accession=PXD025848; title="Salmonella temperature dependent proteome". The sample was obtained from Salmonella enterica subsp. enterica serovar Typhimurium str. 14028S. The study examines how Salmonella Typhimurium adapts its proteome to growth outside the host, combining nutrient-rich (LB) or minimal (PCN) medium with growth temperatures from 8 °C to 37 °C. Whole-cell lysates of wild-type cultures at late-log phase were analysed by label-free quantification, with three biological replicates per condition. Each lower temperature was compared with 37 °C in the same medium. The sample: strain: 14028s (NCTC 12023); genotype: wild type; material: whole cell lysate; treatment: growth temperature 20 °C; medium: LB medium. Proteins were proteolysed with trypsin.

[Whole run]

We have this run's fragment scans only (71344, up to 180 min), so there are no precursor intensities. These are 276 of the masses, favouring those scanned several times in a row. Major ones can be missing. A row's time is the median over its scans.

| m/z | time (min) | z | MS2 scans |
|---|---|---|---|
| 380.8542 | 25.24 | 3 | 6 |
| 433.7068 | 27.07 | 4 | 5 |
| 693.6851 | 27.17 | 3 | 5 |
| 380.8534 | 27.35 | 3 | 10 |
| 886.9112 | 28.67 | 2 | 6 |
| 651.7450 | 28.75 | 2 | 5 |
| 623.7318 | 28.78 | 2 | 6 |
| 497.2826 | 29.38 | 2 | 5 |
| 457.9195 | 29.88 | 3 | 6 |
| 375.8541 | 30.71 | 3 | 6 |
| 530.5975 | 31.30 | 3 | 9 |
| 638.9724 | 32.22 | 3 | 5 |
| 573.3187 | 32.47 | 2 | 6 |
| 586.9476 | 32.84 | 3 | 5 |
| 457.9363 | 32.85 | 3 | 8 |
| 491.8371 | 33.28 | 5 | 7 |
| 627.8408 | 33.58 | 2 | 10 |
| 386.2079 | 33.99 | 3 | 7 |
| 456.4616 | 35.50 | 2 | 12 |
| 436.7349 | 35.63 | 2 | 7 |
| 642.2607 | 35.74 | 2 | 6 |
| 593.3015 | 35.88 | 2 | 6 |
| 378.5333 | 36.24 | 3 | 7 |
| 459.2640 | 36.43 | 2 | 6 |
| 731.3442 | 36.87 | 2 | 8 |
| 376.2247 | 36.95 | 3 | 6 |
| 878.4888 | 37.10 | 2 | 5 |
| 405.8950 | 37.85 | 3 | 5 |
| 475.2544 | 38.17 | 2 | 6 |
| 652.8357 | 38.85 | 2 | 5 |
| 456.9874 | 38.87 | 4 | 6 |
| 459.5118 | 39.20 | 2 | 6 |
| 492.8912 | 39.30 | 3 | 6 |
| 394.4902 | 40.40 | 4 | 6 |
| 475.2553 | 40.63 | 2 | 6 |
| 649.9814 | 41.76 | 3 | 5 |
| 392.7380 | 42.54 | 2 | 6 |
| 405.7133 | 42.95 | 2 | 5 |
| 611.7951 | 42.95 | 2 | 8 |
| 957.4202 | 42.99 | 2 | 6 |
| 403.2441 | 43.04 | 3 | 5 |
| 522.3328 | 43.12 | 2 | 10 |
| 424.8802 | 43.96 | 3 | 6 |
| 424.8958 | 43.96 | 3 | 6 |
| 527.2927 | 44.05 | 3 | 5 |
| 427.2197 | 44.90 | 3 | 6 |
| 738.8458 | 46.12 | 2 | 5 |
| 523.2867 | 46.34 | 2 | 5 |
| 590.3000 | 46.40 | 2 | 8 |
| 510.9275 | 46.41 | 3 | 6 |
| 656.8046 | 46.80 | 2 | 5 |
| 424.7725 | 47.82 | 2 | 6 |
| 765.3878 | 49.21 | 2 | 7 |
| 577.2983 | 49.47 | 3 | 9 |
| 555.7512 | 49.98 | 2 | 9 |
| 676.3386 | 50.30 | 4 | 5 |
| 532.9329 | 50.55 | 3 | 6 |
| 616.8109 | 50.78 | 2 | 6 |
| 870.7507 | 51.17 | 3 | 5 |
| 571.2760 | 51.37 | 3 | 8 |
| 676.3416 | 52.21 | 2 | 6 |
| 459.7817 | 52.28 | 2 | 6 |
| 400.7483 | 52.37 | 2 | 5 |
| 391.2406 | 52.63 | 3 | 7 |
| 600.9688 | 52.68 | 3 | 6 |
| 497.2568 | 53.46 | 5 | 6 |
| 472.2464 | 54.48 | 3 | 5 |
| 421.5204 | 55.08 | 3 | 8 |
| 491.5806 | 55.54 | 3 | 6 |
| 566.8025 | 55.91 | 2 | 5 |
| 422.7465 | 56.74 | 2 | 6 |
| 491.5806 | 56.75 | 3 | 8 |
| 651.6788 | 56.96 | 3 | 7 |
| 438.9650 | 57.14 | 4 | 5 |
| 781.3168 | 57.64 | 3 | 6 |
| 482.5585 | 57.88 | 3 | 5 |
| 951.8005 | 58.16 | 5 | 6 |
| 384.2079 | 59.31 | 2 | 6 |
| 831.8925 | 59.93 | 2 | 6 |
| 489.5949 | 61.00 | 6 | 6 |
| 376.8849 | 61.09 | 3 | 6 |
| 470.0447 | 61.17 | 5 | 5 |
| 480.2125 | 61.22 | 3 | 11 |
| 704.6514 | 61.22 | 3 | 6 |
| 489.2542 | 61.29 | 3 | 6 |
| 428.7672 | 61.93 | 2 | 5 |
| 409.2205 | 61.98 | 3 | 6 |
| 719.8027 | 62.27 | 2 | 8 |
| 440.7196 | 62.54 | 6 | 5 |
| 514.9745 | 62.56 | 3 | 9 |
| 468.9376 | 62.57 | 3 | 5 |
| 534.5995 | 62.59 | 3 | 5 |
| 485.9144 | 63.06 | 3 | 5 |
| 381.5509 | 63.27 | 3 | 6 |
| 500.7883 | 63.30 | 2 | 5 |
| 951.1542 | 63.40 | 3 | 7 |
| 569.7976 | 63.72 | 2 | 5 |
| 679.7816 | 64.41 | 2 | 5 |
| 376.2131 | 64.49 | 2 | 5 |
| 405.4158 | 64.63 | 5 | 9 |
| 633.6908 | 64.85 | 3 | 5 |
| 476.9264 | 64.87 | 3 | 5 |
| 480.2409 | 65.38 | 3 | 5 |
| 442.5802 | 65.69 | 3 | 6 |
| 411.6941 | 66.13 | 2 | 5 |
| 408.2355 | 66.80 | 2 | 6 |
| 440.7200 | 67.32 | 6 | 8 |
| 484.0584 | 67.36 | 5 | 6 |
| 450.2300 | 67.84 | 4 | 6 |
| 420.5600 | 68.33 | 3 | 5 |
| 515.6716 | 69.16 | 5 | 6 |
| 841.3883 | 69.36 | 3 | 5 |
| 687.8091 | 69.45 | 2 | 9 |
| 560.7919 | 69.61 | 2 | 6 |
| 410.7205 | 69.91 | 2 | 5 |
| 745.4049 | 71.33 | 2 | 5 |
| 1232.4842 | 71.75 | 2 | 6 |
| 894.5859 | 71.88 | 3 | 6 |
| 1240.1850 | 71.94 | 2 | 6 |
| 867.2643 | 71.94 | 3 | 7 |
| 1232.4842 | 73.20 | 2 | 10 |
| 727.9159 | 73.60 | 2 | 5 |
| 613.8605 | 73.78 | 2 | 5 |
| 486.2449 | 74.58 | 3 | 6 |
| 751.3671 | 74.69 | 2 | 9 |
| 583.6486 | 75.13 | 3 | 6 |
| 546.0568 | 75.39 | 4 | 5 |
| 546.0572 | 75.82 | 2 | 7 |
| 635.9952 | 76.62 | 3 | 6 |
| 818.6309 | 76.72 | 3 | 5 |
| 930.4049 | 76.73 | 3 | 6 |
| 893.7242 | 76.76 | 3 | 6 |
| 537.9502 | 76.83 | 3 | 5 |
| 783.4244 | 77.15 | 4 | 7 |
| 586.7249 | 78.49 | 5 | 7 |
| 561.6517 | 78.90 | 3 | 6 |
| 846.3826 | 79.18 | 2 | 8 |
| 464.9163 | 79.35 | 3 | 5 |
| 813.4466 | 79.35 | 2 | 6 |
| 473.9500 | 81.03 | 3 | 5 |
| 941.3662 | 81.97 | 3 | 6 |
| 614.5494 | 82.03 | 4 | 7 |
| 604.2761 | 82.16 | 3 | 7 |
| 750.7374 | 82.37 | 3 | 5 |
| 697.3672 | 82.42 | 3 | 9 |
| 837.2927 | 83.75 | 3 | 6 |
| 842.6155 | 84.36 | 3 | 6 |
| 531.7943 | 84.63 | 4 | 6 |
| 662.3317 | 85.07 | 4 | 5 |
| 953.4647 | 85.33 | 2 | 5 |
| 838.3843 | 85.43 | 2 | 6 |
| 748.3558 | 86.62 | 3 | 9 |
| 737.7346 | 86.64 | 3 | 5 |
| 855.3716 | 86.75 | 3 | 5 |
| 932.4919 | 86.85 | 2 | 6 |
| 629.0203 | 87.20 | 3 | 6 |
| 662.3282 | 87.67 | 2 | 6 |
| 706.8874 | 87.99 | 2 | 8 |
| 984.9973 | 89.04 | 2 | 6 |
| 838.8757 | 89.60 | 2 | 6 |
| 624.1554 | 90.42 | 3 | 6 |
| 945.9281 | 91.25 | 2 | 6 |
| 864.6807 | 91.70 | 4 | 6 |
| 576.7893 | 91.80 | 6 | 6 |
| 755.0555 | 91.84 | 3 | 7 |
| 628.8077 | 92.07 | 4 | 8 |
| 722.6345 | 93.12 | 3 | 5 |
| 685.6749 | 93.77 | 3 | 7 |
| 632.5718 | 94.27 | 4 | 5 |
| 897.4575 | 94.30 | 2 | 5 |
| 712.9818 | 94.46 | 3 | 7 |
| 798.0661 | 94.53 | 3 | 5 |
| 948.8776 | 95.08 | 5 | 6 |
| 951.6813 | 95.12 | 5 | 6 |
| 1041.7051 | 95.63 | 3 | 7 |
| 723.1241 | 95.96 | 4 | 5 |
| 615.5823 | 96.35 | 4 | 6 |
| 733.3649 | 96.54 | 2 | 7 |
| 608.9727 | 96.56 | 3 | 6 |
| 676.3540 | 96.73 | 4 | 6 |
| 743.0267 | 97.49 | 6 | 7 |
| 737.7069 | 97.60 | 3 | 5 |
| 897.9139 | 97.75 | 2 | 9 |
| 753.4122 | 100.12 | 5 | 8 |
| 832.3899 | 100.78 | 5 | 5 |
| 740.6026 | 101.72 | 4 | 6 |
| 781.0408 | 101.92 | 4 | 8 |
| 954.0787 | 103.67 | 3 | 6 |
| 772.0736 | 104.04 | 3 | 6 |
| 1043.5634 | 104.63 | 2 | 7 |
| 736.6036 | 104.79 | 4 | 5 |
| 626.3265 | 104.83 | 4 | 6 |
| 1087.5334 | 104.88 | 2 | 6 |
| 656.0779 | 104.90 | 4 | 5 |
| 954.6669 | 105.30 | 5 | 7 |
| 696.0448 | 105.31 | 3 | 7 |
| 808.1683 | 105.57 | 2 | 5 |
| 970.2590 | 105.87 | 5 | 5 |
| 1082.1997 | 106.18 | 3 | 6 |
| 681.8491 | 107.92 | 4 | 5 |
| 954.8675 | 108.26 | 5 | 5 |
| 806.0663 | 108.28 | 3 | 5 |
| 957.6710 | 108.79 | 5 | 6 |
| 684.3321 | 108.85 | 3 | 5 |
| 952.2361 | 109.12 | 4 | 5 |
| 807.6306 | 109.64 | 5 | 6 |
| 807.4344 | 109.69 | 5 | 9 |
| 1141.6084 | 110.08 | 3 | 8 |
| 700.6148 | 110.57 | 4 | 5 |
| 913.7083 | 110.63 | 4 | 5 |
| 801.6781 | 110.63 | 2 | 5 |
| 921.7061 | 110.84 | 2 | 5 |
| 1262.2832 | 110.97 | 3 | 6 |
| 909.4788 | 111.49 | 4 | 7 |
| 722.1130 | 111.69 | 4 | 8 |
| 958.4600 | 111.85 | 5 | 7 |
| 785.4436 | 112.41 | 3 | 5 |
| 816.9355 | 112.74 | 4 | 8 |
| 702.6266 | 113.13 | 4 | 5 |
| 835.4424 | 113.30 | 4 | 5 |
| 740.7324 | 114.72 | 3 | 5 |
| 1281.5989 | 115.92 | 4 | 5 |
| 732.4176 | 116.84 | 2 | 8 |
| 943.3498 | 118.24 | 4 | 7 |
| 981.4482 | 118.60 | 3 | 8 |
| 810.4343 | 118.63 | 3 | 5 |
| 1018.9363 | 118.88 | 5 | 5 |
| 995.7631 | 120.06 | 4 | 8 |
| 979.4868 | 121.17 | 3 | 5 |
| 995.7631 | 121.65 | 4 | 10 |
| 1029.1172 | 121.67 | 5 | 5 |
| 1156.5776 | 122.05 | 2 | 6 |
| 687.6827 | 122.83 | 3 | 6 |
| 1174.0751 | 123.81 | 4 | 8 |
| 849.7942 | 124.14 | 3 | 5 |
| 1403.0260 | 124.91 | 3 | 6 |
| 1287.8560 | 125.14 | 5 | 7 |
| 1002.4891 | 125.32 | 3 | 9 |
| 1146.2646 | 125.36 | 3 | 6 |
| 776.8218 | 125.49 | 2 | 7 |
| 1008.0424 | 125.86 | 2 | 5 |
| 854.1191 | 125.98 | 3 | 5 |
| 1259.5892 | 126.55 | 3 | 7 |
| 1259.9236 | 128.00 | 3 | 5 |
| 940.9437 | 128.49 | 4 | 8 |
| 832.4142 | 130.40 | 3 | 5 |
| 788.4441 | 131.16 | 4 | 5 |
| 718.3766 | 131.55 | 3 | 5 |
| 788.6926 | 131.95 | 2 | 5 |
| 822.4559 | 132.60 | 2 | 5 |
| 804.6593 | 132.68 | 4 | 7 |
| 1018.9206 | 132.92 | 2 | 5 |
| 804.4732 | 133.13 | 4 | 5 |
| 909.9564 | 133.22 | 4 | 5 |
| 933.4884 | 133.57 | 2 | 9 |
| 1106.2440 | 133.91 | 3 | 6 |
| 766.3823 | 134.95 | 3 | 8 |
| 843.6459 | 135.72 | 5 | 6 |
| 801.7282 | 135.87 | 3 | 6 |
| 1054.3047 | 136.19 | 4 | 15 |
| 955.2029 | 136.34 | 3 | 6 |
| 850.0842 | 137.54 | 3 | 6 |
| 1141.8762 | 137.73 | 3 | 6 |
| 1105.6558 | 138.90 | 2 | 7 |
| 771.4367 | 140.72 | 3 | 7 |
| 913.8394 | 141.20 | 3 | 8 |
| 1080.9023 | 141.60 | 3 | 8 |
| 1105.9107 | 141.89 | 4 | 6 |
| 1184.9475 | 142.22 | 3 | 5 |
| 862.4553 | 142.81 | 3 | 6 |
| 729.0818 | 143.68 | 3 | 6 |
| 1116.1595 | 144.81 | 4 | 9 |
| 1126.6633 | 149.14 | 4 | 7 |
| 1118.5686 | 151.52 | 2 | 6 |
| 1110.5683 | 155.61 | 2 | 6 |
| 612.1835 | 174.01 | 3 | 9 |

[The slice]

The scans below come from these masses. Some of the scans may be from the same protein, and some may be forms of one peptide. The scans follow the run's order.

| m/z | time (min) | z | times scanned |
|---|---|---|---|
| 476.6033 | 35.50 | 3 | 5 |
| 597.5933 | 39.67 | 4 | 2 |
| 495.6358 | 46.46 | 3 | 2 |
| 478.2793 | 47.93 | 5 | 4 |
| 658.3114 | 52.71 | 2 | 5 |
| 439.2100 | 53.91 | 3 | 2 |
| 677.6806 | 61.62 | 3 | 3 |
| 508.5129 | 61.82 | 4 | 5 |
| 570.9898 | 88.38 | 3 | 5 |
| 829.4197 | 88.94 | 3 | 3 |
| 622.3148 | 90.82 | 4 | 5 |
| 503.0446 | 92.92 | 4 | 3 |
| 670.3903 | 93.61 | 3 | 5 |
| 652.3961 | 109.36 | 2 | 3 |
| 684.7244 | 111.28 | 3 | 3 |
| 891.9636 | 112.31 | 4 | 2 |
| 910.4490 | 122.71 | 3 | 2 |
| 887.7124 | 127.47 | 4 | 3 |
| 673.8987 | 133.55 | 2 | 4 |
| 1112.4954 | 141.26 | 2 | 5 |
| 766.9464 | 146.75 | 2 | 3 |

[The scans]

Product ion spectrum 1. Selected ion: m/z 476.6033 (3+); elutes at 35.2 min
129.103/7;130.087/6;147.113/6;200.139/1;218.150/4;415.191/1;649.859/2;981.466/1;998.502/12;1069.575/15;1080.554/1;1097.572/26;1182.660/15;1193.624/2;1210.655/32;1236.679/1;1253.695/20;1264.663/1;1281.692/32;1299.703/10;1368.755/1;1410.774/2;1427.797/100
Match: REEIERGQVLAK (prob. 0.90)
From: Elongation factor Tu (tufA, P0A1H5)
What each peak is:
129.103/7 [y1-H2O];130.087/6 [y1-NH3];147.113/6 [y1];200.139/1 [y2-H2O];218.150/4 [y2];415.191/1 [b3];649.859/2 [?];981.466/1 [?];998.502/12 [b8];1069.575/15 [a9];1080.554/1 [b9-NH3];1097.572/26 [b9];1182.660/15 [a10];1193.624/2 [b10-NH3];1210.655/32 [b10];1236.679/1 [?];1253.695/20 [y11-H2O];1264.663/1 [b11-NH3];1281.692/32 [b11];1299.703/10 [?];1368.755/1 [?];1410.774/2 [?];1427.797/100 [p]

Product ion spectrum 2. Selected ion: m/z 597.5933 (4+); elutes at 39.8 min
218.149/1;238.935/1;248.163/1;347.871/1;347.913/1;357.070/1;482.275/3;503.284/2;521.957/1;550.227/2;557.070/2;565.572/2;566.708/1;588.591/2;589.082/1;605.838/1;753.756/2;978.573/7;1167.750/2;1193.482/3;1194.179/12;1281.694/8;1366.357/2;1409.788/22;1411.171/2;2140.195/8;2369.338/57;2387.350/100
Match: REEIERGQVLAKPGTIKPHTK (prob. 0.90)
From: Elongation factor Tu (tufA, P0A1H5)
What each peak is:
218.149/1 [?];238.935/1 [?];248.163/1 [y2];347.871/1 [?];347.913/1 [?];357.070/1 [?];482.275/3 [y4];503.284/2 [?];521.957/1 [b14 3+];550.227/2 [?];557.070/2 [?];565.572/2 [?];566.708/1 [?];588.591/2 [?];589.082/1 [?];605.838/1 [b10 2+];753.756/2 [?];978.573/7 [y9];1167.750/2 [?];1193.482/3 [?];1194.179/12 [p 2+];1281.694/8 [b11];1366.357/2 [?];1409.788/22 [b12];1411.171/2 [?];2140.195/8 [b19];2369.338/57 [?];2387.350/100 [p]

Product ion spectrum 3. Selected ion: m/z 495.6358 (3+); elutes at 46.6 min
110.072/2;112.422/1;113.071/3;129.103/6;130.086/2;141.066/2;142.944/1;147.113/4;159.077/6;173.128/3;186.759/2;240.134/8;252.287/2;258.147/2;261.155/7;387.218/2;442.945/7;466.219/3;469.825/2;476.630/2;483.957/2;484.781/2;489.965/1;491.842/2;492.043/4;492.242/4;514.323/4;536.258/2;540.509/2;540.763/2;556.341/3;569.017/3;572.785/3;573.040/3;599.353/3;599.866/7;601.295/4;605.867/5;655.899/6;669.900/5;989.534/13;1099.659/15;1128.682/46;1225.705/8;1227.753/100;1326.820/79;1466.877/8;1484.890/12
Match: GTVVTGRVERGIIK (prob. 0.90)
From: Elongation factor Tu (tufA, P0A1H5)
What each peak is:
110.072/2 [?];112.422/1 [?];113.071/3 [?];129.103/6 [y1-H2O];130.086/2 [y1-NH3];141.066/2 [b2-H2O];142.944/1 [?];147.113/4 [y1];159.077/6 [b2];173.128/3 [?];186.759/2 [?];240.134/8 [b3-H2O];252.287/2 [?];258.147/2 [b3];261.155/7 [?];387.218/2 [?];442.945/7 [y12 3+];466.219/3 [?];469.825/2 [?];476.630/2 [y13 3+];483.957/2 [?];484.781/2 [?];489.965/1 [p-NH3 3+];491.842/2 [?];492.043/4 [?];492.242/4 [?];514.323/4 [y9 2+];536.258/2 [?];540.509/2 [?];540.763/2 [?];556.341/3 [?];569.017/3 [?];572.785/3 [?];573.040/3 [?];599.353/3 [?];599.866/7 [?];601.295/4 [?];605.867/5 [y11-NH3 2+];655.899/6 [?];669.900/5 [b13 2+];989.534/13 [?];1099.659/15 [?];1128.682/46 [y10];1225.705/8 [b12];1227.753/100 [y11];1326.820/79 [y12];1466.877/8 [?];1484.890/12 [p]

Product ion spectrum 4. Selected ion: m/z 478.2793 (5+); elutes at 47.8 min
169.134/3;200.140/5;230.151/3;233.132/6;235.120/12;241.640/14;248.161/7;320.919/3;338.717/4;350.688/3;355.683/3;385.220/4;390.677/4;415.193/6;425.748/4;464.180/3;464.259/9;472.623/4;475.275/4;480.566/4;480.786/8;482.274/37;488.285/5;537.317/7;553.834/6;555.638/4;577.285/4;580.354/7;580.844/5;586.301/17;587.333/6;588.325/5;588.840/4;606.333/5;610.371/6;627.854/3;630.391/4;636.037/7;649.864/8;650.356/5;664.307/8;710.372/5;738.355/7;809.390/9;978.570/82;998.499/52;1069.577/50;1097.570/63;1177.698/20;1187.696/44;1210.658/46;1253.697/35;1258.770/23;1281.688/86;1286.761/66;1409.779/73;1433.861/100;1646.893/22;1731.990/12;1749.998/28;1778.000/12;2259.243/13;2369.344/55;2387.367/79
The same neutral mass as scan 2, in a different charge state, but 8 min later. The peaks in common include that scan's b11, b12, y2, y4 and y9.
Match: REEIERGQVLAKPGTIKPHTK (prob. 0.99)
From: Elongation factor Tu (tufA, P0A1H5)
What each peak is:
169.134/3 [?];200.140/5 [int(AK)];230.151/3 [y2-H2O];233.132/6 [?];235.120/12 [int(PH)];241.640/14 [y4 2+];248.161/7 [y2];320.919/3 [?];338.717/4 [?];350.688/3 [?];355.683/3 [?];385.220/4 [y3];390.677/4 [?];415.193/6 [b3];425.748/4 [?];464.180/3 [?];464.259/9 [y4-H2O];472.623/4 [?];475.275/4 [?];480.566/4 [?];480.786/8 [y9-H2O 2+];482.274/37 [y4];488.285/5 [?];537.317/7 [?];553.834/6 [y10 2+];555.638/4 [b15 3+];577.285/4 [?];580.354/7 [y11-H2O 2+];580.844/5 [y11-NH3 2+];586.301/17 [?];587.333/6 [?];588.325/5 [?];588.840/4 [?];606.333/5 [?];610.371/6 [y5];627.854/3 [?];630.391/4 [?];636.037/7 [b17 3+];649.864/8 [?];650.356/5 [?];664.307/8 [?];710.372/5 [?];738.355/7 [?];809.390/9 [?];978.570/82 [y9];998.499/52 [b8];1069.577/50 [a9];1097.570/63 [b9];1177.698/20 [y11];1187.696/44 [?];1210.658/46 [b10];1253.697/35 [a11];1258.770/23 [?];1281.688/86 [b11];1286.761/66 [?];1409.779/73 [b12];1433.861/100 [?];1646.893/22 [b15-H2O];1731.990/12 [?];1749.998/28 [a16];1778.000/12 [b16];2259.243/13 [?];2369.344/55 [?];2387.367/79 [?]

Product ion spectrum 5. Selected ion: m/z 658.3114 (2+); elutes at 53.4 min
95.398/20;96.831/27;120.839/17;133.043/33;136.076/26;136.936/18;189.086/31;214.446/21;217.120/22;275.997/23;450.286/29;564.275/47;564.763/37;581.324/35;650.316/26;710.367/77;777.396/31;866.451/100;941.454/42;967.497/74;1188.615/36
Match: STC[Carbamidomethyl]TGVEMFRK (prob. 0.99)
From: Elongation factor Tu (tufA, P0A1H5)
What each peak is:
95.398/20 [?];96.831/27 [?];120.839/17 [?];133.043/33 [C(cam) immonium];136.076/26 [?];136.936/18 [?];189.086/31 [b2];214.446/21 [?];217.120/22 [?];275.997/23 [?];450.286/29 [y3];564.275/47 [y9 2+];564.763/37 [?];581.324/35 [y4];650.316/26 [?];710.367/77 [y5];777.396/31 [?];866.451/100 [y7];941.454/42 [?];967.497/74 [y8];1188.615/36 [?]

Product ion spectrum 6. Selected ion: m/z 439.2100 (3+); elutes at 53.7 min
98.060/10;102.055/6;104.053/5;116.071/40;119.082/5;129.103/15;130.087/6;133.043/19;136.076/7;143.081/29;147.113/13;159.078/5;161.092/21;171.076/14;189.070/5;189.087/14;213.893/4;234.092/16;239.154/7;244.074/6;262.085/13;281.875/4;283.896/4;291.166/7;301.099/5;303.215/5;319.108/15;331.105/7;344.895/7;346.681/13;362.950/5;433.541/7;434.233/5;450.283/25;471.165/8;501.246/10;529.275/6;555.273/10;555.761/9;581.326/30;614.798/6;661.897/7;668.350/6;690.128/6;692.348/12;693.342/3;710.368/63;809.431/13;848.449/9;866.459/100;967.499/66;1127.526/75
The same neutral mass as scan 5, in a different charge state and at about the same time. Shared peaks include scan 5's b2, y3, y4, y5, y7 and y8.
Match: STC[Carbamidomethyl]TGVEMFRK (prob. 0.99)
From: Elongation factor Tu (tufA, P0A1H5)
What each peak is:
98.060/10 [?];102.055/6 [E immonium];104.053/5 [M immonium];116.071/40 [?];119.082/5 [?];129.103/15 [y1-H2O];130.087/6 [y1-NH3];133.043/19 [C(cam) immonium];136.076/7 [?];143.081/29 [?];147.113/13 [y1];159.078/5 [int(TG)];161.092/21 [a2];171.076/14 [b2-H2O];189.070/5 [?];189.087/14 [b2];213.893/4 [?];234.092/16 [int(TC[Carbamidomethyl]-CO)];239.154/7 [?];244.074/6 [int(TC[Carbamidomethyl]-H2O)];262.085/13 [int(TC[Carbamidomethyl])];281.875/4 [?];283.896/4 [?];291.166/7 [y4 2+];301.099/5 [int(C[Carbamidomethyl]TG-H2O)];303.215/5 [y2];319.108/15 [int(C[Carbamidomethyl]TG)];331.105/7 [b3-H2O];344.895/7 [?];346.681/13 [y5-H2O 2+];362.950/5 [?];433.541/7 [p-NH3 3+];434.233/5 [?];450.283/25 [y3];471.165/8 [?];501.246/10 [?];529.275/6 [?];555.273/10 [y9-H2O 2+];555.761/9 [y9-NH3 2+];581.326/30 [y4];614.798/6 [y10 2+];661.897/7 [?];668.350/6 [?];690.128/6 [?];692.348/12 [y5-H2O];693.342/3 [y5-NH3];710.368/63 [y5];809.431/13 [y6];848.449/9 [y7-H2O];866.459/100 [y7];967.499/66 [y8];1127.526/75 [y9]

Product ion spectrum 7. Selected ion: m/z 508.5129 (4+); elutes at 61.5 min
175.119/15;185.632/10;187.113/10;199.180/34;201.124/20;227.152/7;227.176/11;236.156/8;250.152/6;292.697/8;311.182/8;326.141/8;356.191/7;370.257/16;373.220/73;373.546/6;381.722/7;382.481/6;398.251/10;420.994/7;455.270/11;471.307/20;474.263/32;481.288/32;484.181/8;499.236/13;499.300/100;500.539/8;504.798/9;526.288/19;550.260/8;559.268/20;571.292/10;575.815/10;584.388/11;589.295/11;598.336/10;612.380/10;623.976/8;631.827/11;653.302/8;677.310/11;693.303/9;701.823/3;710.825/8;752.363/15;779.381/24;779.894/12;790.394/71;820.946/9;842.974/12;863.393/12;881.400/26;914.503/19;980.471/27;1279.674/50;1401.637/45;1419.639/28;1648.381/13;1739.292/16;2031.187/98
Match: ARGITINTSHVEYDTPTR (prob. 0.99)
From: Elongation factor Tu (tufA, P0A1H5)
What each peak is:
175.119/15 [y1];185.632/10 [?];187.113/10 [y3 2+];199.180/34 [?];201.124/20 [?];227.152/7 [?];227.176/11 [?];236.156/8 [?];250.152/6 [b5 2+];292.697/8 [?];311.182/8 [?];326.141/8 [?];356.191/7 [y3-NH3];370.257/16 [a4];373.220/73 [y3];373.546/6 [?];381.722/7 [?];382.481/6 [?];398.251/10 [b4];420.994/7 [?];455.270/11 [?];471.307/20 [a5];474.263/32 [y4];481.288/32 [b5-H2O];484.181/8 [?];499.236/13 [?];499.300/100 [b5];500.539/8 [?];504.798/9 [?];526.288/19 [b10 2+];550.260/8 [y9-H2O 2+];559.268/20 [y9 2+];571.292/10 [y5-H2O];575.815/10 [b11 2+];584.388/11 [a6];589.295/11 [y5];598.336/10 [?];612.380/10 [b6];623.976/8 [?];631.827/11 [b12-NH3 2+];653.302/8 [y11 2+];677.310/11 [?];693.303/9 [?];701.823/3 [y12-NH3 2+];710.825/8 [?];752.363/15 [y6];779.381/24 [b14 2+];779.894/12 [?];790.394/71 [?];820.946/9 [?];842.974/12 [?];863.393/12 [y7-H2O];881.400/26 [y7];914.503/19 [b9];980.471/27 [y8];1279.674/50 [b12];1401.637/45 [y12-H2O];1419.639/28 [y12];1648.381/13 [?];1739.292/16 [?];2031.187/98 [?]

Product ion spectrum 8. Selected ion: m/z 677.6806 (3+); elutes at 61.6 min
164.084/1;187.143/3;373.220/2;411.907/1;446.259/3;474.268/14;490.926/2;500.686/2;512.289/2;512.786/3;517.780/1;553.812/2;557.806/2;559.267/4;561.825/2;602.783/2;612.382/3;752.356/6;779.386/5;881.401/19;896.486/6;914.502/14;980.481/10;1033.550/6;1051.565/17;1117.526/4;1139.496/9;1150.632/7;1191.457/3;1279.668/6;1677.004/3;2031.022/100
The same neutral mass as scan 7, at another charge and at about the same time. The peaks in common include that scan's b9, b12, b14 2+, y3, y4, y6, y7 and y9 2+.
Match: ARGITINTSHVEYDTPTR (prob. 0.90)
From: Elongation factor Tu (tufA, P0A1H5)
What each peak is:
164.084/1 [?];187.143/3 [?];373.220/2 [y3];411.907/1 [?];446.259/3 [?];474.268/14 [y4];490.926/2 [?];500.686/2 [?];512.289/2 [?];512.786/3 [?];517.780/1 [?];553.812/2 [?];557.806/2 [?];559.267/4 [y9 2+];561.825/2 [?];602.783/2 [y10 2+];612.382/3 [b6];752.356/6 [y6];779.386/5 [b14 2+];881.401/19 [y7];896.486/6 [b9-H2O];914.502/14 [b9];980.481/10 [?];1033.550/6 [b10-H2O];1051.565/17 [b10];1117.526/4 [y9];1139.496/9 [?];1150.632/7 [b11];1191.457/3 [?];1279.668/6 [b12];1677.004/3 [?];2031.022/100 [p]

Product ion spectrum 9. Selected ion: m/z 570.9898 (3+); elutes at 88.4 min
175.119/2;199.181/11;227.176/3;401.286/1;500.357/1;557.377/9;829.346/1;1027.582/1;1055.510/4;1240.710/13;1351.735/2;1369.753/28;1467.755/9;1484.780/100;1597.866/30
Match: LLDEGRAGENVGVLLR (prob. 0.99)
From: Elongation factor Tu (tufA, P0A1H5)
What each peak is:
175.119/2 [y1];199.181/11 [a2];227.176/3 [b2];401.286/1 [y3];500.357/1 [y4];557.377/9 [y5];829.346/1 [?];1027.582/1 [y10];1055.510/4 [b10];1240.710/13 [y12];1351.735/2 [y13-H2O];1369.753/28 [y13];1467.755/9 [y14-NH3];1484.780/100 [y14];1597.866/30 [y15]

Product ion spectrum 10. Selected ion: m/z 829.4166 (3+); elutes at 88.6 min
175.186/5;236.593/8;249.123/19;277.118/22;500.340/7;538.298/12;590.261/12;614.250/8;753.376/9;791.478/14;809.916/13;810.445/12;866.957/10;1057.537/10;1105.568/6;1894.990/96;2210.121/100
Match: FESEVYILSKDEGGRHTPFFK (prob. 0.90)
From: Elongation factor Tu (tufA, P0A1H5)
What each peak is:
175.186/5 [?];236.593/8 [?];249.123/19 [a2];277.118/22 [b2];500.340/7 [?];538.298/12 [y4];590.261/12 [?];614.250/8 [?];753.376/9 [y13 2+];791.478/14 [?];809.916/13 [y14 2+];810.445/12 [?];866.957/10 [?];1057.537/10 [?];1105.568/6 [y19 2+];1894.990/96 [y16];2210.121/100 [y19]

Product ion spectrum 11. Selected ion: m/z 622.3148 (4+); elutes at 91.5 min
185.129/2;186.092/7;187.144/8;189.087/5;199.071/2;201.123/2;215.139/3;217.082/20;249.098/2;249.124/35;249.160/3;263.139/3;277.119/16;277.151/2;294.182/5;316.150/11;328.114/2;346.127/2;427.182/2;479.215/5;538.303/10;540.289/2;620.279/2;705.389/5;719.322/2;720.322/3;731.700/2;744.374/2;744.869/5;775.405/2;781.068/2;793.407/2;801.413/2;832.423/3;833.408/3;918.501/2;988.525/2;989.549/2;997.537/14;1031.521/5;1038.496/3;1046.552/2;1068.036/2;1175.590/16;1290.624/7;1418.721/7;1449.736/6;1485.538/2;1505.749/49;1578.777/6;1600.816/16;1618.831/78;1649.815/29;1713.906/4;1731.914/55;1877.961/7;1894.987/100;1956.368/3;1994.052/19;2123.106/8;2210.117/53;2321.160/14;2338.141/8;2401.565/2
The same neutral mass as scan 10, in a different charge state, but 3 min later. The peaks in common include scan 10's b2, y4, y16 and y19.
Match: FESEVYILSKDEGGRHTPFFK (prob. 0.99)
From: Elongation factor Tu (tufA, P0A1H5)
What each peak is:
185.129/2 [?];186.092/7 [?];187.144/8 [?];189.087/5 [int(ES-CO)];199.071/2 [int(ES-H2O)];201.123/2 [int(LS)];215.139/3 [?];217.082/20 [int(ES)];249.098/2 [?];249.124/35 [a2];249.160/3 [?];263.139/3 [int(VY)];277.119/16 [b2];277.151/2 [y2-NH3];294.182/5 [y2];316.150/11 [int(SEV)];328.114/2 [int(ESE-H2O)];346.127/2 [int(ESE)];427.182/2 [?];479.215/5 [int(SEVY)];538.303/10 [y4];540.289/2 [y14 3+];620.279/2 [?];705.389/5 [?];719.322/2 [?];720.322/3 [?];731.700/2 [b19 3+];744.374/2 [y13-H2O 2+];744.869/5 [y13-NH3 2+];775.405/2 [?];781.068/2 [?];793.407/2 [?];801.413/2 [y14-NH3 2+];832.423/3 [?];833.408/3 [?];918.501/2 [?];988.525/2 [y17-H2O 2+];989.549/2 [y8];997.537/14 [y17 2+];1031.521/5 [?];1038.496/3 [?];1046.552/2 [y9];1068.036/2 [?];1175.590/16 [y10];1290.624/7 [y11];1418.721/7 [y12];1449.736/6 [?];1485.538/2 [?];1505.749/49 [y13];1578.777/6 [?];1600.816/16 [y14-H2O];1618.831/78 [y14];1649.815/29 [?];1713.906/4 [y15-H2O];1731.914/55 [y15];1877.961/7 [y16-NH3];1894.987/100 [y16];1956.368/3 [?];1994.052/19 [y17];2123.106/8 [y18];2210.117/53 [y19];2321.160/14 [y20-H2O];2338.141/8 [?];2401.565/2 [?]

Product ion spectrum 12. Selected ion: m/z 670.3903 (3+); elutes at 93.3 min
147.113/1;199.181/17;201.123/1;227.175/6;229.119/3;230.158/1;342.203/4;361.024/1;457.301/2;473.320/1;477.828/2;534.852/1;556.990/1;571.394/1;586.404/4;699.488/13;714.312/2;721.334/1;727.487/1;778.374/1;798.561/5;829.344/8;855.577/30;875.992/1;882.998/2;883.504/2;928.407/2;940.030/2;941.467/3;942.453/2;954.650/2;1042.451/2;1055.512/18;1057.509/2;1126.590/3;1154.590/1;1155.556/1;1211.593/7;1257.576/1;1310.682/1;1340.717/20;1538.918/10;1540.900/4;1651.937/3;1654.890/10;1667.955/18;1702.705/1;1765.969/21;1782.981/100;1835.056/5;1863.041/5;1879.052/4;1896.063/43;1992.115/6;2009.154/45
Compared with scan 9, the neutral mass is about 298.20 Da heavier. The peaks in common include scan 9's b2 and b10. Moved by the same mass: scan 9's y1 to 473.32 (y4 here), y3 to 699.49 (y6 here), y4 to 798.56 (y7 here), y5 to 855.58 (y8 here), y12 to 1538.92 (y15 here).
Match: LLDEGRAGENVGVLLRGIK (prob. 0.99)
From: Elongation factor Tu (tufA, P0A1H5)
What each peak is:
147.113/1 [y1];199.181/17 [a2];201.123/1 [int(LD-CO)];227.175/6 [b2];229.119/3 [int(LD)];230.158/1 [?];342.203/4 [b3];361.024/1 [?];457.301/2 [?];473.320/1 [y4];477.828/2 [y9 2+];534.852/1 [y10 2+];556.990/1 [?];571.394/1 [?];586.404/4 [y5];699.488/13 [y6];714.312/2 [?];721.334/1 [?];727.487/1 [?];778.374/1 [?];798.561/5 [y7];829.344/8 [?];855.577/30 [y8];875.992/1 [?];882.998/2 [y17-H2O 2+];883.504/2 [y17-H2O 2+ isotope];928.407/2 [?];940.030/2 [y18-NH3 2+];941.467/3 [b9];942.453/2 [?];954.650/2 [y9];1042.451/2 [?];1055.512/18 [b10];1057.509/2 [?];1126.590/3 [a11];1154.590/1 [b11];1155.556/1 [?];1211.593/7 [b12];1257.576/1 [?];1310.682/1 [b13];1340.717/20 [?];1538.918/10 [y15];1540.900/4 [?];1651.937/3 [?];1654.890/10 [?];1667.955/18 [y16];1702.705/1 [?];1765.969/21 [y17-NH3];1782.981/100 [y17];1835.056/5 [a18];1863.041/5 [b18];1879.052/4 [y18-NH3];1896.063/43 [y18];1992.115/6 [?];2009.154/45 [p]

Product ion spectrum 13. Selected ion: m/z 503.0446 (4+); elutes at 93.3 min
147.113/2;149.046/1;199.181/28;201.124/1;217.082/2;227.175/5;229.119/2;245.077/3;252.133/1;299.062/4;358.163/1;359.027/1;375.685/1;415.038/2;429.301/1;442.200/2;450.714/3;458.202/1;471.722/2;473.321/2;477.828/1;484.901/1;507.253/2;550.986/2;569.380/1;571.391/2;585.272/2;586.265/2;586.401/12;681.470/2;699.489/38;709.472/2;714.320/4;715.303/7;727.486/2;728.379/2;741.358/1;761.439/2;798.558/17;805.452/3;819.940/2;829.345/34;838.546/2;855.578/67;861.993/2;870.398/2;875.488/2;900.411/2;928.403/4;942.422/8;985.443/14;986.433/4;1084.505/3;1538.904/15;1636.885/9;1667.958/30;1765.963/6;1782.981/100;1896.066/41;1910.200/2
Same neutral mass as scan 12, at another charge and at about the same time. The peaks in common include scan 12's y6, y7, y8, y9 2+, y15, y16, y17 and y18.
Match: LLDEGRAGENVGVLLRGIK (prob. 0.99)
From: Elongation factor Tu (tufA, P0A1H5)
What each peak is:
147.113/2 [y1];149.046/1 [?];199.181/28 [a2];201.124/1 [int(LD-CO)];217.082/2 [int(DE-CO)];227.175/5 [b2];229.119/2 [int(LD)];245.077/3 [int(DE)];252.133/1 [?];299.062/4 [?];358.163/1 [int(LDE)];359.027/1 [?];375.685/1 [?];415.038/2 [?];429.301/1 [?];442.200/2 [?];450.714/3 [?];458.202/1 [int(DEGR)];471.722/2 [?];473.321/2 [y4];477.828/1 [y9 2+];484.901/1 [?];507.253/2 [?];550.986/2 [?];569.380/1 [y5-NH3];571.391/2 [?];585.272/2 [?];586.265/2 [?];586.401/12 [y5];681.470/2 [?];699.489/38 [y6];709.472/2 [?];714.320/4 [?];715.303/7 [?];727.486/2 [?];728.379/2 [?];741.358/1 [?];761.439/2 [y15-NH3 2+];798.558/17 [y7];805.452/3 [?];819.940/2 [?];829.345/34 [?];838.546/2 [y8-NH3];855.578/67 [y8];861.993/2 [?];870.398/2 [?];875.488/2 [b17 2+];900.411/2 [?];928.403/4 [?];942.422/8 [?];985.443/14 [?];986.433/4 [?];1084.505/3 [?];1538.904/15 [y15];1636.885/9 [?];1667.958/30 [y16];1765.963/6 [y17-NH3];1782.981/100 [y17];1896.066/41 [y18];1910.200/2 [?]

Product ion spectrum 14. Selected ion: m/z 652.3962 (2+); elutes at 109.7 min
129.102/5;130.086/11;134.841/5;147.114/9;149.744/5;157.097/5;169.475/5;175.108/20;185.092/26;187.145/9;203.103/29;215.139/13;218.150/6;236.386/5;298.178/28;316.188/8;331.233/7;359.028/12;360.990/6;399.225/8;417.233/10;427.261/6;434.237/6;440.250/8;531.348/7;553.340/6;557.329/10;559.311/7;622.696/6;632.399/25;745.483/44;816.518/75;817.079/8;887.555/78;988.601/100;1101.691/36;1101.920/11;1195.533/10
Match: TTLTAAITTVLAK (prob. 0.99)
From: Elongation factor Tu (tufA, P0A1H5)
What each peak is:
129.102/5 [y1-H2O];130.086/11 [y1-NH3];134.841/5 [?];147.114/9 [y1];149.744/5 [?];157.097/5 [?];169.475/5 [?];175.108/20 [a2];185.092/26 [b2-H2O];187.145/9 [int(TL-CO)];203.103/29 [b2];215.139/13 [int(TL)];218.150/6 [y2];236.386/5 [?];298.178/28 [b3-H2O];316.188/8 [b3];331.233/7 [y3];359.028/12 [?];360.990/6 [?];399.225/8 [b4-H2O];417.233/10 [b4];427.261/6 [?];434.237/6 [?];440.250/8 [?];531.348/7 [y5];553.340/6 [?];557.329/10 [?];559.311/7 [b6];622.696/6 [?];632.399/25 [y6];745.483/44 [y7];816.518/75 [y8];817.079/8 [?];887.555/78 [y9];988.601/100 [y10];1101.691/36 [y11];1101.920/11 [?];1195.533/10 [?]

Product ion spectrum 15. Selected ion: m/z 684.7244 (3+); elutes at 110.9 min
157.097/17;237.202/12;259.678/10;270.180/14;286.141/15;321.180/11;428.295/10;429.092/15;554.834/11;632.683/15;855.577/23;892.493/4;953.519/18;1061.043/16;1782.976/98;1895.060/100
Match: [Carbamyl]-LLDEGRAGENVGVLLRGIK (prob. 0.35); none of these (prob. 0.65)
From: Elongation factor Tu (tufA, P0A1H5), if the peptide is right
What each peak is:
157.097/17 [b1];237.202/12 [?];259.678/10 [?];270.180/14 [b2];286.141/15 [?];321.180/11 [?];428.295/10 [y8 2+];429.092/15 [?];554.834/11 [?];632.683/15 [?];855.577/23 [y8];892.493/4 [?];953.519/18 [b18 2+];1061.043/16 [?];1782.976/98 [y17];1895.060/100 [?]

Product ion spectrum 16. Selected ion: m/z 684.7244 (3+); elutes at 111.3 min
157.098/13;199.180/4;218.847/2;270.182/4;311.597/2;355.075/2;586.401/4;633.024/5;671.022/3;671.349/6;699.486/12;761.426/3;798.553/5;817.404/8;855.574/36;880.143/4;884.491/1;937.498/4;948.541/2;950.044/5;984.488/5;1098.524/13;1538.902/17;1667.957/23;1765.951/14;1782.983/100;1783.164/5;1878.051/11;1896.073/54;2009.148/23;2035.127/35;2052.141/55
Relative to scan 13, this peptide measures about 43.00 Da heavier. Recurring here: that scan's y5, y6, y7, y8, y15, y16, y17 and y18. Shifted by that mass: that scan's b2 to 270.18.
Match: [Carbamyl]-LLDEGRAGENVGVLLRGIK (prob. 0.85); none of these (prob. 0.15)
From: Elongation factor Tu (tufA, P0A1H5)
What each peak is:
157.098/13 [b1];199.180/4 [?];218.847/2 [?];270.182/4 [b2];311.597/2 [?];355.075/2 [?];586.401/4 [y5];633.024/5 [?];671.022/3 [?];671.349/6 [?];699.486/12 [y6];761.426/3 [?];798.553/5 [y7];817.404/8 [?];855.574/36 [y8];880.143/4 [?];884.491/1 [?];937.498/4 [?];948.541/2 [y18 2+];950.044/5 [?];984.488/5 [b9];1098.524/13 [b10];1538.902/17 [y15];1667.957/23 [y16];1765.951/14 [y17-NH3];1782.983/100 [y17];1783.164/5 [?];1878.051/11 [y18-H2O];1896.073/54 [y18];2009.148/23 [?];2035.127/35 [?];2052.141/55 [?]

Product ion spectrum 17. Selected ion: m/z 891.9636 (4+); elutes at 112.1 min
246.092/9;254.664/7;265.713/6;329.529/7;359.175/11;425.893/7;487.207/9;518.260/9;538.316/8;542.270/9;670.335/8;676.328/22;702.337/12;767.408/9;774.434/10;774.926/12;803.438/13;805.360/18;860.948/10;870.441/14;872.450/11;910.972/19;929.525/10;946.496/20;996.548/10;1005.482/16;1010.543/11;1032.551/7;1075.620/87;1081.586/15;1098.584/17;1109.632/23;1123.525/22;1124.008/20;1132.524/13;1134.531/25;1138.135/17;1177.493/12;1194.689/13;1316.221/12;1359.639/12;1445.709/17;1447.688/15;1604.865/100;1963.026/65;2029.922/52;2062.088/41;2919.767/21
Match: NMITGAAQM[Oxidation]DGAILVVAATDGPMPQTREHILLGR selected as M+1 (prob. 0.90)
From: Elongation factor Tu (tufA, P0A1H5)
What each peak is:
246.092/9 [b2];254.664/7 [?];265.713/6 [?];329.529/7 [?];359.175/11 [b3];425.893/7 [?];487.207/9 [?];518.260/9 [?];538.316/8 [?];542.270/9 [?];670.335/8 [?];676.328/22 [?];702.337/12 [?];767.408/9 [?];774.434/10 [y13 2+];774.926/12 [?];803.438/13 [?];805.360/18 [?];860.948/10 [?];870.441/14 [?];872.450/11 [?];910.972/19 [y16 2+];929.525/10 [?];946.496/20 [y17 2+];996.548/10 [?];1005.482/16 [?];1010.543/11 [?];1032.551/7 [?];1075.620/87 [?];1081.586/15 [?];1098.584/17 [?];1109.632/23 [?];1123.525/22 [?];1124.008/20 [?];1132.524/13 [?];1134.531/25 [?];1138.135/17 [?];1177.493/12 [b12];1194.689/13 [?];1316.221/12 [?];1359.639/12 [?];1445.709/17 [?];1447.688/15 [?];1604.865/100 [y14];1963.026/65 [y18];2029.922/52 [?];2062.088/41 [y19];2919.767/21 [?]

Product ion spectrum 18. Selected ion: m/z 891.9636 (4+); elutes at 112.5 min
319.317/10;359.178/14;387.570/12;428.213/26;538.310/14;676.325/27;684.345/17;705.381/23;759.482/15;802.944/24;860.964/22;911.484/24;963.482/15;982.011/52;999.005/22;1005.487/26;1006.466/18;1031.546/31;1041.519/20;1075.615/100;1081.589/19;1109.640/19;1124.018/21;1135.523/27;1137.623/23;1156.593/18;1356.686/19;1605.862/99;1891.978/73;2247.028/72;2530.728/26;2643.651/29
Match: NMITGAAQM[Oxidation]DGAILVVAATDGPMPQTREHILLGR selected as M+1 (prob. 0.55); NM[Oxidation]ITGAAQMDGAILVVAATDGPMPQTREHILLGR selected as M+1 (prob. 0.05); none of these (prob. 0.40)
The site of the modification is ambiguous.
From: Elongation factor Tu (tufA, P0A1H5), if the peptide is right
What each peak is (best match):
319.317/10 [?];359.178/14 [b3];387.570/12 [?];428.213/26 [?];538.310/14 [?];676.325/27 [?];684.345/17 [?];705.381/23 [?];759.482/15 [?];802.944/24 [y14 2+];860.964/22 [?];911.484/24 [?];963.482/15 [?];982.011/52 [y18 2+];999.005/22 [?];1005.487/26 [?];1006.466/18 [?];1031.546/31 [y19 2+];1041.519/20 [?];1075.615/100 [?];1081.589/19 [?];1109.640/19 [?];1124.018/21 [?];1135.523/27 [?];1137.623/23 [y21 2+];1156.593/18 [?];1356.686/19 [?];1605.862/99 [?];1891.978/73 [y17];2247.028/72 [?];2530.728/26 [?];2643.651/29 [?]

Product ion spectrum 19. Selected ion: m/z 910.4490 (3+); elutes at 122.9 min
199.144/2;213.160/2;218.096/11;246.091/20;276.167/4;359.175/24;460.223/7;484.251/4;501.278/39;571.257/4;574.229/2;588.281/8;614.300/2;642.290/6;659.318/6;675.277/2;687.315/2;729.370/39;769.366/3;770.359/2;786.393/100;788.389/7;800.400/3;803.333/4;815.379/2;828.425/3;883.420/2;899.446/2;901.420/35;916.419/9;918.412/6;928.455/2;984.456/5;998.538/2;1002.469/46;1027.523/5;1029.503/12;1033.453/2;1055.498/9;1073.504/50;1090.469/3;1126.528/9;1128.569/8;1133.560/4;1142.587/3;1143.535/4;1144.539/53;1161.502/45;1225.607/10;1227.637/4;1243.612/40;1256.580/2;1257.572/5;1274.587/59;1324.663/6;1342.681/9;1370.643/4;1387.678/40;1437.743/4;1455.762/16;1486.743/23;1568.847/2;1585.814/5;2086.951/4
Match: NMITGAAQMDGAILVVAATDGPMPQTR (prob. 0.90)
From: Elongation factor Tu (tufA, P0A1H5)
What each peak is:
199.144/2 [int(VV)];213.160/2 [int(LV)];218.096/11 [a2];246.091/20 [b2];276.167/4 [y2];359.175/24 [b3];460.223/7 [b4];484.251/4 [y4-NH3];501.278/39 [y4];571.257/4 [b6-NH3];574.229/2 [?];588.281/8 [b6];614.300/2 [?];642.290/6 [b7-NH3];659.318/6 [b7];675.277/2 [?];687.315/2 [?];729.370/39 [y6];769.366/3 [b8-H2O];770.359/2 [?];786.393/100 [y7];788.389/7 [?];800.400/3 [?];803.333/4 [?];815.379/2 [?];828.425/3 [?];883.420/2 [?];899.446/2 [?];901.420/35 [y8];916.419/9 [?];918.412/6 [b9];928.455/2 [?];984.456/5 [y9-H2O];998.538/2 [?];1002.469/46 [y9];1027.523/5 [?];1029.503/12 [?];1033.453/2 [b10];1055.498/9 [y10-H2O];1073.504/50 [y10];1090.469/3 [b11];1126.528/9 [y11-H2O];1128.569/8 [?];1133.560/4 [?];1142.587/3 [?];1143.535/4 [?];1144.539/53 [y11];1161.502/45 [b12];1225.607/10 [y12-H2O];1227.637/4 [?];1243.612/40 [y12];1256.580/2 [b13-H2O];1257.572/5 [b13-NH3];1274.587/59 [b13];1324.663/6 [y13-H2O];1342.681/9 [y13];1370.643/4 [b14-NH3];1387.678/40 [b14];1437.743/4 [y14-H2O];1455.762/16 [y14];1486.743/23 [b15];1568.847/2 [y15];1585.814/5 [b16];2086.951/4 [?]

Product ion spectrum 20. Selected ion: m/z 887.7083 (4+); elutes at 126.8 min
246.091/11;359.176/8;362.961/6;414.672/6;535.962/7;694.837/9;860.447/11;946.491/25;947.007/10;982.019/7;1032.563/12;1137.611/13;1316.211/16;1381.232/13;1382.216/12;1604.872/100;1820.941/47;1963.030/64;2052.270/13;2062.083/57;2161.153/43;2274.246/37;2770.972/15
Relative to scan 19, the neutral mass is about 818.48 Da heavier. Shared peaks include scan 19's b2 and b3. Moved by the same mass: scan 19's y7 to 1604.87 (y14 here), y9 to 1820.94 (y16 here), y11 to 1963.03 (y18 here), y12 to 2062.08 (y19 here), y13 to 2161.15 (y20 here).
Match: NMITGAAQMDGAILVVAATDGPMPQTREHILLGR (prob. 0.90)
From: Elongation factor Tu (tufA, P0A1H5)
What each peak is:
246.091/11 [b2];359.176/8 [b3];362.961/6 [?];414.672/6 [?];535.962/7 [?];694.837/9 [?];860.447/11 [y15 2+];946.491/25 [y17 2+];947.007/10 [?];982.019/7 [y18 2+];1032.563/12 [?];1137.611/13 [y21 2+];1316.211/16 [?];1381.232/13 [y26 2+];1382.216/12 [?];1604.872/100 [y14];1820.941/47 [y16];1963.030/64 [y18];2052.270/13 [?];2062.083/57 [y19];2161.153/43 [y20];2274.246/37 [y21];2770.972/15 [?]

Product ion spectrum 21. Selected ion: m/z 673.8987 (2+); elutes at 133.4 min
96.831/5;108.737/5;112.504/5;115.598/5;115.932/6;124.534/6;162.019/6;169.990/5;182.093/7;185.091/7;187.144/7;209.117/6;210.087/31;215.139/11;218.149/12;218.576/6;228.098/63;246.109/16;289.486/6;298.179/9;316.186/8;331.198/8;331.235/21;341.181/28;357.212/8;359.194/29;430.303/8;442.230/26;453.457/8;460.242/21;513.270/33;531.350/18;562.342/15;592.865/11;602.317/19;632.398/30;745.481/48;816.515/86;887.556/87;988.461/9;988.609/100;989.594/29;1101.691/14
Compared with scan 14, the neutral mass is about 43.00 Da heavier. Shared peaks include scan 14's y3, y5, y6, y7, y8, y9, y10 and y11. Shifted by that mass: that scan's b2 to 246.11, b3 to 359.19, b4 to 460.24, b6 to 602.32.
Match: [Carbamyl]-TTLTAAITTVLAK (prob. 0.90)
From: Elongation factor Tu (tufA, P0A1H5)
What each peak is:
96.831/5 [?];108.737/5 [?];112.504/5 [?];115.598/5 [?];115.932/6 [?];124.534/6 [?];162.019/6 [?];169.990/5 [?];182.093/7 [?];185.091/7 [?];187.144/7 [int(TL-CO)];209.117/6 [?];210.087/31 [?];215.139/11 [int(TL)];218.149/12 [y2];218.576/6 [?];228.098/63 [b2-H2O];246.109/16 [b2];289.486/6 [?];298.179/9 [int(TLT-H2O)];316.186/8 [int(TLT)];331.198/8 [a3];331.235/21 [y3];341.181/28 [b3-H2O];357.212/8 [int(LTAA)];359.194/29 [b3];430.303/8 [y4];442.230/26 [b4-H2O];453.457/8 [?];460.242/21 [b4];513.270/33 [b5-H2O];531.350/18 [y5];562.342/15 [?];592.865/11 [y12-H2O 2+];602.317/19 [b6];632.398/30 [y6];745.481/48 [y7];816.515/86 [y8];887.556/87 [y9];988.461/9 [?];988.609/100 [y10];989.594/29 [?];1101.691/14 [y11]

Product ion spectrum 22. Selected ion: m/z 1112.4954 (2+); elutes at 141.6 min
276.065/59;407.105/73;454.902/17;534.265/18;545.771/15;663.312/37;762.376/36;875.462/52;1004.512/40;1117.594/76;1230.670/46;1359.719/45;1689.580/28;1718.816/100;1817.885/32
Match: C[Carbamidomethyl]DMVDDEELLELVEMEVR (prob. 0.99)
From: Elongation factor Tu (tufA, P0A1H5)
What each peak is:
276.065/59 [b2];407.105/73 [b3];454.902/17 [?];534.265/18 [y4];545.771/15 [?];663.312/37 [y5];762.376/36 [y6];875.462/52 [y7];1004.512/40 [y8];1117.594/76 [y9];1230.670/46 [y10];1359.719/45 [y11];1689.580/28 [?];1718.816/100 [y14];1817.885/32 [y15]

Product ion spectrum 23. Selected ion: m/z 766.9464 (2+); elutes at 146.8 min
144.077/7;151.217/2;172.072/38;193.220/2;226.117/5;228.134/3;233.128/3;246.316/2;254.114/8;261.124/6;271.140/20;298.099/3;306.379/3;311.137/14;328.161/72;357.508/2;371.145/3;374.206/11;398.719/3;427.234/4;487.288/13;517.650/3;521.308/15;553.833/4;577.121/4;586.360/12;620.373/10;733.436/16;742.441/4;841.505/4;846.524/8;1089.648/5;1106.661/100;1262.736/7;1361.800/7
Match: [Carbamyl]-QVGVPYIIVFLNK (prob. 0.85); none of these (prob. 0.15)
From: Elongation factor Tu (tufA, P0A1H5)
What each peak is:
144.077/7 [a1];151.217/2 [?];172.072/38 [b1];193.220/2 [?];226.117/5 [?];228.134/3 [int(LN)];233.128/3 [int(PY-CO)];246.316/2 [?];254.114/8 [b2-NH3];261.124/6 [int(PY)];271.140/20 [b2];298.099/3 [?];306.379/3 [?];311.137/14 [b3-NH3];328.161/72 [b3];357.508/2 [?];371.145/3 [?];374.206/11 [int(PYI)];398.719/3 [?];427.234/4 [b4];487.288/13 [int(PYII)];517.650/3 [?];521.308/15 [y4];553.833/4 [y9 2+];577.121/4 [?];586.360/12 [int(PYIIV)];620.373/10 [y5];733.436/16 [?];742.441/4 [?];841.505/4 [?];846.524/8 [?];1089.648/5 [?];1106.661/100 [y9];1262.736/7 [y11];1361.800/7 [?]

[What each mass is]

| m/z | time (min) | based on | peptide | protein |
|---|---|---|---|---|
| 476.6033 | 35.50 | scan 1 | REEIERGQVLAK | tufA |
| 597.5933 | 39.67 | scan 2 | REEIERGQVLAKPGTIKPHTK | tufA |
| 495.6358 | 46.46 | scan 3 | GTVVTGRVERGIIK | tufA |
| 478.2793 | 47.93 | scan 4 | REEIERGQVLAKPGTIKPHTK | tufA |
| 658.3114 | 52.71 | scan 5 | STC[Carbamidomethyl]TGVEMFRK | tufA |
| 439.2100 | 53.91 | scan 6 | STC[Carbamidomethyl]TGVEMFRK | tufA |
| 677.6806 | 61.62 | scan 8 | ARGITINTSHVEYDTPTR | tufA |
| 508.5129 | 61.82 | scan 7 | ARGITINTSHVEYDTPTR | tufA |
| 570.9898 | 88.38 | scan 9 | LLDEGRAGENVGVLLR | tufA |
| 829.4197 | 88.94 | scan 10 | FESEVYILSKDEGGRHTPFFK | tufA |
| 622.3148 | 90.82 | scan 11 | FESEVYILSKDEGGRHTPFFK | tufA |
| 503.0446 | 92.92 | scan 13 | LLDEGRAGENVGVLLRGIK | tufA |
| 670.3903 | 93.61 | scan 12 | LLDEGRAGENVGVLLRGIK | tufA |
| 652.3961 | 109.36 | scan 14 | TTLTAAITTVLAK | tufA |
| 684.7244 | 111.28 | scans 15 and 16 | [Carbamyl]-LLDEGRAGENVGVLLRGIK | tufA |
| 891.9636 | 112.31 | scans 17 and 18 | NMITGAAQM[Oxidation]DGAILVVAATDGPMPQTREHILLGR selected as M+1 | tufA |
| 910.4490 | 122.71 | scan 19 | NMITGAAQMDGAILVVAATDGPMPQTR | tufA |
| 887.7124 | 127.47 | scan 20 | NMITGAAQMDGAILVVAATDGPMPQTREHILLGR | tufA |
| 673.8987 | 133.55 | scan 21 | [Carbamyl]-TTLTAAITTVLAK | tufA |
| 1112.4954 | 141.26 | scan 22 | C[Carbamidomethyl]DMVDDEELLELVEMEVR | tufA |
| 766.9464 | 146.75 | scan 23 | [Carbamyl]-QVGVPYIIVFLNK | tufA |

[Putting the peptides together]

- Scans 1, 2, 3, 4, 5, 6, 7, 8, 9, 10, 11, 12, 13, 14, 16, 17, 19, 20, 21, 22 and 23: 13 peptides of Elongation factor Tu (tufA, P0A1H5). These scans cover residues 26-38, 58-75, 91-155, 225-238 and 254-325 of its 394 residues. Scans 15 and 18 may belong here too.